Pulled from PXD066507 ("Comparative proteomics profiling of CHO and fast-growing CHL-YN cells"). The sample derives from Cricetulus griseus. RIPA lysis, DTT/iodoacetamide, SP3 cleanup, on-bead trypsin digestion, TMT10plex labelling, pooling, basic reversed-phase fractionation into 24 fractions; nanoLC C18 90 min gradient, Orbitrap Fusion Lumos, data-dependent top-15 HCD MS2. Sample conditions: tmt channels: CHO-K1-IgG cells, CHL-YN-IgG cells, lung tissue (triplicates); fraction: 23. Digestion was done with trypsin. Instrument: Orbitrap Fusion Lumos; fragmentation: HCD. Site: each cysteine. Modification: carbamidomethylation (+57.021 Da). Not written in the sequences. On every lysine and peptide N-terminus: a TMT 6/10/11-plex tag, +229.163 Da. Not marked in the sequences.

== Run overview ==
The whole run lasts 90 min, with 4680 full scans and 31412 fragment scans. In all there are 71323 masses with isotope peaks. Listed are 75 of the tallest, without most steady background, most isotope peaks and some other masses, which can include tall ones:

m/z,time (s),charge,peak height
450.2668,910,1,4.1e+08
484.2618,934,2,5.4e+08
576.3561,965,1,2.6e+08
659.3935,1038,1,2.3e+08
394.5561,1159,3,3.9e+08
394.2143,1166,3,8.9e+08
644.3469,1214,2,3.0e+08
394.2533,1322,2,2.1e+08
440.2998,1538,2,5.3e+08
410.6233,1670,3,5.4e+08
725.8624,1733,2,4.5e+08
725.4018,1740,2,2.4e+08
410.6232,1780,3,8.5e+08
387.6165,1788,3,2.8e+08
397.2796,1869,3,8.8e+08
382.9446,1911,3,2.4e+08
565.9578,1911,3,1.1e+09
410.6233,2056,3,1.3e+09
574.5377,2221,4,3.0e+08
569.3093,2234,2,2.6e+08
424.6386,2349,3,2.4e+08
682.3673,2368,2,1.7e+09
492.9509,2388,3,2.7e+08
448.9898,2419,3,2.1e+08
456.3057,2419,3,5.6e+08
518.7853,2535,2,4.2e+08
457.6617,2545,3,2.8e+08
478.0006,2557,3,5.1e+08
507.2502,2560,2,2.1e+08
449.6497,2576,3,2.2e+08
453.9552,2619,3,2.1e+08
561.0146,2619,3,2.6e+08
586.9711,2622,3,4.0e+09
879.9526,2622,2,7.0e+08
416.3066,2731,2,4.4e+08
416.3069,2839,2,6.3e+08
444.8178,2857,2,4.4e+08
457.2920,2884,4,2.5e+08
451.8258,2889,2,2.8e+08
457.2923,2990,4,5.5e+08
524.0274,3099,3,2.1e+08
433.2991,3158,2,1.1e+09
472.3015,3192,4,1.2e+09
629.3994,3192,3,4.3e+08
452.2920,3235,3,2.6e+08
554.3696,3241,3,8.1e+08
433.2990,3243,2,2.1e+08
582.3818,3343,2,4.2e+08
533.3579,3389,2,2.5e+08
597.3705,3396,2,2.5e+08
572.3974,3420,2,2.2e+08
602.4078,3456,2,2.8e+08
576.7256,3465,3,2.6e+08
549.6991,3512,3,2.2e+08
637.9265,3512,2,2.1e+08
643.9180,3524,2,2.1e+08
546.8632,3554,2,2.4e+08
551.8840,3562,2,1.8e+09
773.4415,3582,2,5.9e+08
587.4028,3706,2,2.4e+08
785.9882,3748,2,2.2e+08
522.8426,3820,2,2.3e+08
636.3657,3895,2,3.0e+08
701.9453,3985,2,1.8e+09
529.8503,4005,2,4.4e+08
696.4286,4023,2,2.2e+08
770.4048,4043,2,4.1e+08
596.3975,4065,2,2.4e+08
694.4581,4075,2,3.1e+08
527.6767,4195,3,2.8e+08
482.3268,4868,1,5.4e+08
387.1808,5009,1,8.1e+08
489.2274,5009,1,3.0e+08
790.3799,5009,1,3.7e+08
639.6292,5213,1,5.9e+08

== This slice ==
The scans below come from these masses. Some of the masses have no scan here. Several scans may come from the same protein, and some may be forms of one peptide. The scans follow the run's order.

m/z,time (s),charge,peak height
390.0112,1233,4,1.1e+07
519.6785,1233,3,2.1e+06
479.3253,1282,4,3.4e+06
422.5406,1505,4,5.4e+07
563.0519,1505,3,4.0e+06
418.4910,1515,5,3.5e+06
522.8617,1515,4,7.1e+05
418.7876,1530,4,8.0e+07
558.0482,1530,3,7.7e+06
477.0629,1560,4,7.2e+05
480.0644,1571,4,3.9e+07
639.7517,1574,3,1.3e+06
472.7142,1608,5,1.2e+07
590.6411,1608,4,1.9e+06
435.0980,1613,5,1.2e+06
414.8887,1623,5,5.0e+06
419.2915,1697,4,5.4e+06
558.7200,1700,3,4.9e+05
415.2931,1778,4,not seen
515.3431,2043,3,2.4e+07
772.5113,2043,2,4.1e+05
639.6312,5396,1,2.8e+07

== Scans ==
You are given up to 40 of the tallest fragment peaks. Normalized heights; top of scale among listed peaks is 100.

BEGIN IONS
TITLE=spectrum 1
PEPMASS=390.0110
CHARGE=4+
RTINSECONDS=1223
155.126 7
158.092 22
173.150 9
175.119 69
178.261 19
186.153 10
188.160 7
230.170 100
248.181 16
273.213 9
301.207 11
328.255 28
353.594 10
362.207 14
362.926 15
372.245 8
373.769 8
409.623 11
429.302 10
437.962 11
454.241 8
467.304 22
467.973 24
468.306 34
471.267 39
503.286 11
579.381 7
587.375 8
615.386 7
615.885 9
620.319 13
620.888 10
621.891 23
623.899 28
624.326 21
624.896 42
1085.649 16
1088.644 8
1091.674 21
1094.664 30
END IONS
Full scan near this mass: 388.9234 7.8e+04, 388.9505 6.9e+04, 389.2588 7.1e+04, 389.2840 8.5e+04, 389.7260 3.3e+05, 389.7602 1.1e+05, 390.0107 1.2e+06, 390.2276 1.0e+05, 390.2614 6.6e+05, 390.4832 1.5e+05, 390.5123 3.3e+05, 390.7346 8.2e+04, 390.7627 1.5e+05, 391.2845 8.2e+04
Call: AAKKPAGAR
Confidence: almost certain, 99%
Source protein: a variant or close relative of Histone H2A type 1 (I79_008702, G3HDT6)
Ions assigned: 158.092 (y1-NH3); 175.119 (y1); 230.170 (whole tag); 273.213 (a1); 301.207 (b1); 362.926 (b4^3); 372.245 (b2); 437.962 (b7^3); 454.241 (y5-NH3); 471.267 (y5)

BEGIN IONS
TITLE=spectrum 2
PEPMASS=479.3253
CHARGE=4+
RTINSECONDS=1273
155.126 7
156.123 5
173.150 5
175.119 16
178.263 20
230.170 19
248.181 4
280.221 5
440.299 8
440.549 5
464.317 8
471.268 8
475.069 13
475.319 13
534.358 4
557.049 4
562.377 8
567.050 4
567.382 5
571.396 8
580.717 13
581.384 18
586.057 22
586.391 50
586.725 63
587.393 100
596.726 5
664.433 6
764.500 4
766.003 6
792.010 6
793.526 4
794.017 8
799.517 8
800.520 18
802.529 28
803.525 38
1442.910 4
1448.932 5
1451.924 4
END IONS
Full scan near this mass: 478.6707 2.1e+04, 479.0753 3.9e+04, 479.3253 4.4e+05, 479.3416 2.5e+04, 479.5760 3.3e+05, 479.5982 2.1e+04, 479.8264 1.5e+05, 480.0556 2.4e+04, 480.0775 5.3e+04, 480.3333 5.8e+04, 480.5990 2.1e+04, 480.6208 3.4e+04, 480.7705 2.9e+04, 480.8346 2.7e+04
Compared with scan 1, this peptide measures about 357.26 Da heavier. Shared peaks include scan 1's y1 and y5. Moved by the same mass, divided by the ion's charge: that scan's b7^3 to 557.049 (b8^3 here).
Call: KAAKKPAGAR
Confidence: more likely than not, 75%
Source protein: a variant or close relative of Histone H2A type 1 (I79_008702, G3HDT6), if the peptide is right
Ions assigned: 175.119 (y1); 230.170 (whole tag); 471.268 (y5); 475.069 (parent-NH3^4); 475.319 (parent-NH3^4 13C); 557.049 (b8^3); 664.433 (y9^2)

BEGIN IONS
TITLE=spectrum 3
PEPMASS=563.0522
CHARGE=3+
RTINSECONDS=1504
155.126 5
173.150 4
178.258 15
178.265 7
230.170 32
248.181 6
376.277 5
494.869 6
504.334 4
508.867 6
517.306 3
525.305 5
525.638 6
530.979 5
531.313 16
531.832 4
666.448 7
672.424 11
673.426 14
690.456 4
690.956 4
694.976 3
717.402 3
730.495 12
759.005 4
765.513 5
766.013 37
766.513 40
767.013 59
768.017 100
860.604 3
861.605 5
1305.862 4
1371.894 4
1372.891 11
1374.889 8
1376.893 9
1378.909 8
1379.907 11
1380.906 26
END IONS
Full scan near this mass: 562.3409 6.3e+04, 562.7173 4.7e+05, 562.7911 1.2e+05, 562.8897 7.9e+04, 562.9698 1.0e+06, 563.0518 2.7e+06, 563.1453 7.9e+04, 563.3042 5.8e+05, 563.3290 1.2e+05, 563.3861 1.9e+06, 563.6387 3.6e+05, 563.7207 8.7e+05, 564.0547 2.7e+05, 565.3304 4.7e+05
Call: AKKPAGAK
Confidence: highly likely, 90%
Source protein: a variant or close relative of Histone H2A type 1 (I79_008702, G3HDT6)
Ions assigned: 230.170 (whole tag); 376.277 (y1); 504.334 (y3); 672.424 (y5)

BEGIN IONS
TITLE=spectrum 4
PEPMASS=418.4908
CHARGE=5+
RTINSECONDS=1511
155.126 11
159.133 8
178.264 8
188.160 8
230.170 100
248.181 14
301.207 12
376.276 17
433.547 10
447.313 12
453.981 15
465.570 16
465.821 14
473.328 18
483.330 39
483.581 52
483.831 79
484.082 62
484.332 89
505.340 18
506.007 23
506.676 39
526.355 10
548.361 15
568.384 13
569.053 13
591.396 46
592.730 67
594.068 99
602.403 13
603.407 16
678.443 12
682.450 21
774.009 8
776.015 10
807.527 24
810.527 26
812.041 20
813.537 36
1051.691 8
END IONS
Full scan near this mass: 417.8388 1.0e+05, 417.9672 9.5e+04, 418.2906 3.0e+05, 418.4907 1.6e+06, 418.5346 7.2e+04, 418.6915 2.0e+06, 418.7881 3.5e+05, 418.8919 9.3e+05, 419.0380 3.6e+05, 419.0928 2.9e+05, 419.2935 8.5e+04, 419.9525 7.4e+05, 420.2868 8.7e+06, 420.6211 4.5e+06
Call: AAKPKKTAK
Confidence: highly likely, 85%
Source protein: a variant or close relative of Histone H2A type 1 (I79_008702, G3HDT6)
Ions assigned: 230.170 (whole tag); 301.207 (b1); 376.276 (y1); 447.313 (y2); 453.981 (y6^3); 548.361 (y3)

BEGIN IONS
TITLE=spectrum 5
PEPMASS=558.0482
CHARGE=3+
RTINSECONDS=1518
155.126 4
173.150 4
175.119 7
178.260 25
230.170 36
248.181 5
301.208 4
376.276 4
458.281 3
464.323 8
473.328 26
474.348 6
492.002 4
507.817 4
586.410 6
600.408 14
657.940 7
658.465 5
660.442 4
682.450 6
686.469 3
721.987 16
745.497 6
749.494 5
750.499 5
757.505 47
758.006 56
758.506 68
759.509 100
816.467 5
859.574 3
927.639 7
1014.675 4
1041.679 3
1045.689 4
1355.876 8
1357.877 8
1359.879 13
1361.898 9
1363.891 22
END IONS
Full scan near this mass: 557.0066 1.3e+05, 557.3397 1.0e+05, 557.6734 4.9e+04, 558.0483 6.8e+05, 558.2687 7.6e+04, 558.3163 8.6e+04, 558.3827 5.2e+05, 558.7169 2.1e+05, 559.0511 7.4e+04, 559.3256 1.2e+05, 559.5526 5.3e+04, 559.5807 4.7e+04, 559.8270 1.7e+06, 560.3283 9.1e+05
Call: AKSPKPK
Confidence: highly likely, 90%
Source protein: a variant or close relative of Histone H2A type 1 (I79_008702, G3HDT6)
Ions assigned: 230.170 (whole tag); 301.208 (b1); 376.276 (y1); 464.323 (y4^2); 473.328 (y2); 600.408 (b5^2); 658.465 (b2); 686.469 (y6^2); 745.497 (b3); 927.639 (y4); 1014.675 (y5)

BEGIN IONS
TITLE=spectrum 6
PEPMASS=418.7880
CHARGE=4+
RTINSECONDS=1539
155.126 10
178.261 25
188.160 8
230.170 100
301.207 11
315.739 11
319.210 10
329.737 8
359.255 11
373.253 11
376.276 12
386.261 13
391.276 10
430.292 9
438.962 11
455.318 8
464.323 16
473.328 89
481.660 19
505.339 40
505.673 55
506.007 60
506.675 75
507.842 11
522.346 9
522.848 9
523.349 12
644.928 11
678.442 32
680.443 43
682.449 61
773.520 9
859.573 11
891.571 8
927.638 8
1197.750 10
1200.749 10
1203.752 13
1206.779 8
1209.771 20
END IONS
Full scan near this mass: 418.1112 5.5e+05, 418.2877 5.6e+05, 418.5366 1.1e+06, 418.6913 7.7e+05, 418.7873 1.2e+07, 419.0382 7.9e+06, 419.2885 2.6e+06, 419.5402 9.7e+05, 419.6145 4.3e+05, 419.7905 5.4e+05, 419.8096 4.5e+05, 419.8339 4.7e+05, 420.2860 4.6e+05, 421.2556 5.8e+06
The same neutral mass as scan 5, in a different charge state and at about the same time. Recurring here: that scan's b1, y1, y2, y4 and y4^2.
Call: AKSPKPK
Confidence: almost certain, 99%
Source protein: a variant or close relative of Histone H2A type 1 (I79_008702, G3HDT6)
Ions assigned: 230.170 (whole tag); 301.207 (b1); 329.737 (b2^2); 373.253 (b3^2); 376.276 (y1); 455.318 (y2-H2O); 464.323 (y4^2); 473.328 (y2); 507.842 (y5^2); 927.638 (y4)

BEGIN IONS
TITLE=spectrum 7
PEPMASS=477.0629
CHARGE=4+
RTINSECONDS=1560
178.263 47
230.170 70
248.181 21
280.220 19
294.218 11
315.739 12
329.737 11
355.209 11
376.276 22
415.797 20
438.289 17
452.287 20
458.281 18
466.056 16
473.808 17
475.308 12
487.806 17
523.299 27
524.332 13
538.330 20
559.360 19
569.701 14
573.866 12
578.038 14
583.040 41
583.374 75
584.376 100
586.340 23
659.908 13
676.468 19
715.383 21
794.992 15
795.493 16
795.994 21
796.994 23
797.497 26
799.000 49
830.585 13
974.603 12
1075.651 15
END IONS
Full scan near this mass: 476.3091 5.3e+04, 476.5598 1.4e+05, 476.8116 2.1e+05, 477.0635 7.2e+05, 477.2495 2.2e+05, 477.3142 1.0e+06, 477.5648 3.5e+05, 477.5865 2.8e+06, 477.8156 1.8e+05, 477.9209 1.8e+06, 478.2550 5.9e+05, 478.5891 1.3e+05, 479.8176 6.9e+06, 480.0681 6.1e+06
Call: KATGSATPKK
Confidence: almost certain, 99%
Source protein: a variant or close relative of Histone H2A type 1 (I79_008702, G3HDT6)
Ions assigned: 230.170 (whole tag); 294.218 (b1^2); 329.737 (b2^2); 376.276 (y1); 415.797 (y3^2); 452.287 (b5^2); 487.806 (b6^2); 538.330 (b7^2); 573.866 (y7^2); 659.908 (y9^2); 830.585 (y3); 974.603 (b6); 1075.651 (b7)

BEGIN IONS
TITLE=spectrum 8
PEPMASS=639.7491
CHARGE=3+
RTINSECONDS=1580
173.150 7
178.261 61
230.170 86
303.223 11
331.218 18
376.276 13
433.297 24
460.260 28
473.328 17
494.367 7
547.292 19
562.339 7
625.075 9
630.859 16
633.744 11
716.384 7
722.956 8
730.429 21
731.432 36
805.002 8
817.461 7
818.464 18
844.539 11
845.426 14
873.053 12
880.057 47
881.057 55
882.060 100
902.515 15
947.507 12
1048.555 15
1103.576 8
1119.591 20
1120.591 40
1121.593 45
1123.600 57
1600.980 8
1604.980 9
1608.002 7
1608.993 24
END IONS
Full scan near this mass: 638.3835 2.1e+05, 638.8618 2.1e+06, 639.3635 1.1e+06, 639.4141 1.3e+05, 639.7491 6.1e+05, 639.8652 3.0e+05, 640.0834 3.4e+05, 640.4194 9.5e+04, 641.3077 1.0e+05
Call: AKKPSGSTPK
Confidence: highly likely, 90%
Source protein: a variant or close relative of Histone H2A type 1 (I79_008702, G3HDT6)
Ions assigned: 230.170 (whole tag); 376.276 (y1); 473.328 (y2); 633.744 (parent-H2O^3); 722.956 (b8^2); 902.515 (y7)
Probably mixed in: TESPAEGK (2+, m/z 638.86): 433.297 (y2); 460.260 (b2); 547.292 (b3); 562.339 (y3); 730.429 (y5); 817.461 (y6)

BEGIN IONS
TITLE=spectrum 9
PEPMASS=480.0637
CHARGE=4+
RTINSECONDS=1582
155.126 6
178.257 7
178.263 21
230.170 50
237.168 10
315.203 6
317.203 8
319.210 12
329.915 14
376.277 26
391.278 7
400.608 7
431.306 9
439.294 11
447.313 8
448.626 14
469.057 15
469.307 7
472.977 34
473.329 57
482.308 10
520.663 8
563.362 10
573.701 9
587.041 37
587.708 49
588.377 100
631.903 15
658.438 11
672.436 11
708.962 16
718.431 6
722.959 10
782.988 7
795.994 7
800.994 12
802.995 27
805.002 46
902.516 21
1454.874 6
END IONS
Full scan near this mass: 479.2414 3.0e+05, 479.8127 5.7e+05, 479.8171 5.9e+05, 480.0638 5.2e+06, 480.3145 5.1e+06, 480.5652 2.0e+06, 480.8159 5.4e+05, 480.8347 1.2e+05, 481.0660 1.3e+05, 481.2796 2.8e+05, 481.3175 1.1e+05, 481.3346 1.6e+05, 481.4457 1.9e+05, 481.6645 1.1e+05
Same neutral mass as scan 8, at another charge and at about the same time. The peaks in common include scan 8's b8^2, y1, y2 and y7.
Call: AKKPSGSTPK
Confidence: almost certain, 99%
Source protein: a variant or close relative of Histone H2A type 1 (I79_008702, G3HDT6)
Ions assigned: 230.170 (whole tag); 237.168 (y2^2); 376.277 (y1); 400.608 (b5^3); 448.626 (b7^3); 473.329 (y2); 482.308 (b8^3); 672.436 (b7^2); 718.431 (y5); 722.959 (b8^2); 902.516 (y7)

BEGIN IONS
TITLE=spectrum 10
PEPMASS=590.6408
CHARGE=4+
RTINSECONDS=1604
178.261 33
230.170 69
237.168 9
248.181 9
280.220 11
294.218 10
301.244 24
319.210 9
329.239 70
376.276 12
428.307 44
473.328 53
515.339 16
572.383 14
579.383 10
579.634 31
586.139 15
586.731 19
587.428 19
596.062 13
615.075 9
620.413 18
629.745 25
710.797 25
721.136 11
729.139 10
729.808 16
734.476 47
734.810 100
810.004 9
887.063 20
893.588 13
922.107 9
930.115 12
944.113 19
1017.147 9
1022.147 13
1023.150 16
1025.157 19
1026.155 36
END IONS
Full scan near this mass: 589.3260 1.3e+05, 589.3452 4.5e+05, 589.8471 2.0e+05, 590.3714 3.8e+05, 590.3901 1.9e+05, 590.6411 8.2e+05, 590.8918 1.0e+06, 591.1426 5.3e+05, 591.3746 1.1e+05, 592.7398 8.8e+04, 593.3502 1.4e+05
Call: KPKKATGSATPK
Confidence: highly likely, 90%
Source protein: a variant or close relative of Histone H2A type 1 (I79_008702, G3HDT6)
Ions assigned: 230.170 (whole tag); 237.168 (y2^2); 294.218 (b1^2); 376.276 (y1); 473.328 (y2); 572.383 (b8^3); 586.139 (parent-H2O^4); 587.428 (b1); 596.062 (b9^3); 629.745 (b10^3); 887.063 (y11^2); 893.588 (b9^2); 944.113 (b10^2)

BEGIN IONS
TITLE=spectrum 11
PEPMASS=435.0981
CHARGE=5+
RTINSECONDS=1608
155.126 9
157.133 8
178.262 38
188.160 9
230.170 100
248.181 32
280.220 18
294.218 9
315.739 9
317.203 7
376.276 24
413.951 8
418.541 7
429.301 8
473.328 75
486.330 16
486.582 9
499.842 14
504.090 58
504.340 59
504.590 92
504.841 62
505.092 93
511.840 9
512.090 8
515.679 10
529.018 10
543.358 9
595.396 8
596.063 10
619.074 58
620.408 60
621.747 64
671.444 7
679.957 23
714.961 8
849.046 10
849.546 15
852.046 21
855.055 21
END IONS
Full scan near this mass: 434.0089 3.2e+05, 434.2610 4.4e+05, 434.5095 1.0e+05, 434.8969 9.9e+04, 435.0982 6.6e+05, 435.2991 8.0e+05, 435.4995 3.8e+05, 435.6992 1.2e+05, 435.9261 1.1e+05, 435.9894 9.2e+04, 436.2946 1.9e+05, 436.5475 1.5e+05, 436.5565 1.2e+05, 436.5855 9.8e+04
Call: KAAKSPAKPK
Confidence: highly likely, 90%
Source protein: a variant or close relative of Histone H2A type 1 (I79_008702, G3HDT6)
Ions assigned: 230.170 (whole tag); 294.218 (b1^2); 376.276 (y1); 473.328 (y2); 499.842 (y5^2); 529.018 (y9^3); 543.358 (y6^2); 671.444 (b7^2)

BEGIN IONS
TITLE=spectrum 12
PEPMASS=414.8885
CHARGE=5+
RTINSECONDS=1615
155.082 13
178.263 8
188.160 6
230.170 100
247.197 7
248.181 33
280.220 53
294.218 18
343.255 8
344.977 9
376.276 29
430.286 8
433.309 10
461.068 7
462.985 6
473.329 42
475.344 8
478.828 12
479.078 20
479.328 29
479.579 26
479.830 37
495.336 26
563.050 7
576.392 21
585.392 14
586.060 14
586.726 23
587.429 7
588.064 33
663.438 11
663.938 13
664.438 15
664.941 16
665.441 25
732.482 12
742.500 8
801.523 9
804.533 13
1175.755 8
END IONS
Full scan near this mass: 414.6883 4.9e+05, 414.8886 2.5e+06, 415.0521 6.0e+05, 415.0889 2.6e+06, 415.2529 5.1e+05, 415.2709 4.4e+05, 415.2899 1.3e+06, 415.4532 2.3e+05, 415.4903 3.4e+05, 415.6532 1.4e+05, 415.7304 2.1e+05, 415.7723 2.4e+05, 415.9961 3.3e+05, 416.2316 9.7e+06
Call: KPAGAKKPK
Confidence: more likely than not, 65%
Source protein: a variant or close relative of Histone H2A type 1 (I79_008702, G3HDT6), if the peptide is right
Ions assigned: 230.170 (whole tag); 294.218 (b1^2); 376.276 (y1); 462.985 (y7^3); 473.329 (y2); 495.336 (y8^3); 587.429 (b1); 742.500 (y8^2)

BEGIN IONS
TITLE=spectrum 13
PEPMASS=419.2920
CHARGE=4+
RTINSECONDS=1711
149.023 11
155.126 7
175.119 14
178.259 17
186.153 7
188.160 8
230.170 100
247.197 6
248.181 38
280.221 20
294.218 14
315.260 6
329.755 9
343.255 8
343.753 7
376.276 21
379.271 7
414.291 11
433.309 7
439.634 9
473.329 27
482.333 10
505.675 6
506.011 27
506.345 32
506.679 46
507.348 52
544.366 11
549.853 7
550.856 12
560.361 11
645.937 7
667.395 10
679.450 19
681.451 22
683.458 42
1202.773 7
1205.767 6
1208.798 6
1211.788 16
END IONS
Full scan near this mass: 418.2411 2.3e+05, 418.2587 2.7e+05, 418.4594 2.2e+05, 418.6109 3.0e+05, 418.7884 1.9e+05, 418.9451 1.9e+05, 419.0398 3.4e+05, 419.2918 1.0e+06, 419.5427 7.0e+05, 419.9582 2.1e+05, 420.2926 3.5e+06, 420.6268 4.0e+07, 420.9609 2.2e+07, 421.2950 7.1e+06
Call: KVAKSPK
Confidence: highly likely, 90%
Source protein: a variant or close relative of Histone H2A type 1 (I79_008702, G3HDT6)
Ions assigned: 230.170 (whole tag); 294.218 (b1^2); 343.753 (b2^2); 376.276 (y1); 379.271 (b3^2); 473.329 (y2); 544.366 (y6^2); 560.361 (y3)

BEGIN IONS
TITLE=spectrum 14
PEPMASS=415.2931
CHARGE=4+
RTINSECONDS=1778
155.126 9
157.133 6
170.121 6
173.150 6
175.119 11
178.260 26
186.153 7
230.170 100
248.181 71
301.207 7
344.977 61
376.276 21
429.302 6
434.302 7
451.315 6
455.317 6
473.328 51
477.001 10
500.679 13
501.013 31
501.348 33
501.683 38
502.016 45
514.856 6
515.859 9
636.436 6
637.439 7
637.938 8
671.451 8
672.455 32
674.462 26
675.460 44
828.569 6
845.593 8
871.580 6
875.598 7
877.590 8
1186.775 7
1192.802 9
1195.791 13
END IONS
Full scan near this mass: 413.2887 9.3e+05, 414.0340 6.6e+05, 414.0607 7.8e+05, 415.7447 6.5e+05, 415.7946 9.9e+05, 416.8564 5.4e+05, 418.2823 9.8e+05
Call: AKVAKPK
Confidence: more likely than not, 80%
Competing matches: AKAVKPK (less likely, 10%)
The fragments do not clearly separate these candidates.
Source protein: a variant or close relative of Histone H2A type 1 (I79_008702, G3HDT6), if the peptide is right
Ions assigned for the leading candidate: 230.170 (whole tag); 301.207 (b1); 376.276 (y1); 451.315 (y4^2); 455.317 (y2-H2O); 473.328 (y2); 828.569 (b4)

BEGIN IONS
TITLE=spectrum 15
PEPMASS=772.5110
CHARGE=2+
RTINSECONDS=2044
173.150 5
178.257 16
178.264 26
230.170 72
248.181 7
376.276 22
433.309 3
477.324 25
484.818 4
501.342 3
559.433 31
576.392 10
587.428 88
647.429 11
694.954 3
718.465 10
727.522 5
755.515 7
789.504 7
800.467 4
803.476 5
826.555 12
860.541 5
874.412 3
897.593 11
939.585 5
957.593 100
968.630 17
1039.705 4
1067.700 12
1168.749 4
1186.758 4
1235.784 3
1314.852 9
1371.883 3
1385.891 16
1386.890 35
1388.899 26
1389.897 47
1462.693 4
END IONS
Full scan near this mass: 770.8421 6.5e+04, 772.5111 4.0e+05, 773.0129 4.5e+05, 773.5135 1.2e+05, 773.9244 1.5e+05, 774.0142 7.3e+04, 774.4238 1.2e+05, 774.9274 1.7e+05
Call: KPAAAAVTK
Confidence: almost certain, 99%
Source protein: a variant or close relative of Histone H2A type 1 (I79_008702, G3HDT6)
Ions assigned: 230.170 (whole tag); 376.276 (y1); 477.324 (y2); 484.818 (b6^2); 559.433 (a1); 576.392 (y3); 587.428 (b1); 647.429 (y4); 718.465 (y5); 727.522 (a3); 755.515 (b3); 789.504 (y6); 826.555 (b4); 860.541 (y7); 897.593 (b5); 939.585 (y8-H2O); 957.593 (y8); 968.630 (b6); 1039.705 (a7); 1067.700 (b7); 1168.749 (b8)

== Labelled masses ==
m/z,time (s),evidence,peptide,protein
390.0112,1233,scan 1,AAKKPAGAR,a variant or close relative of Histone H2A type 1 (G3HDT6)
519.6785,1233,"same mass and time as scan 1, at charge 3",AAKKPAGAR,a variant or close relative of Histone H2A type 1 (G3HDT6)
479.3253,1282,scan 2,KAAKKPAGAR (uncertain),"a variant or close relative of Histone H2A type 1 (G3HDT6), if the peptide is right"
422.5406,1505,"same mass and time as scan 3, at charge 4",AKKPAGAK,a variant or close relative of Histone H2A type 1 (G3HDT6)
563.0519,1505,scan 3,AKKPAGAK,a variant or close relative of Histone H2A type 1 (G3HDT6)
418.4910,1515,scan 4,AAKPKKTAK,a variant or close relative of Histone H2A type 1 (G3HDT6)
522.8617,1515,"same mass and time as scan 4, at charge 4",AAKPKKTAK,a variant or close relative of Histone H2A type 1 (G3HDT6)
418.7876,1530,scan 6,AKSPKPK,a variant or close relative of Histone H2A type 1 (G3HDT6)
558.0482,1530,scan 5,AKSPKPK,a variant or close relative of Histone H2A type 1 (G3HDT6)
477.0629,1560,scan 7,KATGSATPKK,a variant or close relative of Histone H2A type 1 (G3HDT6)
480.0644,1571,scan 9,AKKPSGSTPK,a variant or close relative of Histone H2A type 1 (G3HDT6)
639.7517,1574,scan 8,AKKPSGSTPK,a variant or close relative of Histone H2A type 1 (G3HDT6)
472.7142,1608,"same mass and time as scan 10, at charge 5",KPKKATGSATPK,a variant or close relative of Histone H2A type 1 (G3HDT6)
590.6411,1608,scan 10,KPKKATGSATPK,a variant or close relative of Histone H2A type 1 (G3HDT6)
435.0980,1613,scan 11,KAAKSPAKPK,a variant or close relative of Histone H2A type 1 (G3HDT6)
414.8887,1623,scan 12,KPAGAKKPK (uncertain),"a variant or close relative of Histone H2A type 1 (G3HDT6), if the peptide is right"
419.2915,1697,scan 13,KVAKSPK,a variant or close relative of Histone H2A type 1 (G3HDT6)
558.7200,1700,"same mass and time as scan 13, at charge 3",KVAKSPK,a variant or close relative of Histone H2A type 1 (G3HDT6)
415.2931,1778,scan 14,AKVAKPK (uncertain),"a variant or close relative of Histone H2A type 1 (G3HDT6), if the peptide is right"
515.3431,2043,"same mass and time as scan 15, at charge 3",KPAAAAVTK,a variant or close relative of Histone H2A type 1 (G3HDT6)
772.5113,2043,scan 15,KPAAAAVTK,a variant or close relative of Histone H2A type 1 (G3HDT6)
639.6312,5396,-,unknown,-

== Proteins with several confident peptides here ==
- Scans 1, 3, 4, 5, 6, 7, 8, 9, 10, 11, 13 and 15: 10 peptides of Histone H2A type 1 (I79_008702, G3HDT6) or of its close relatives. Scans 2, 12 and 14 may belong here too.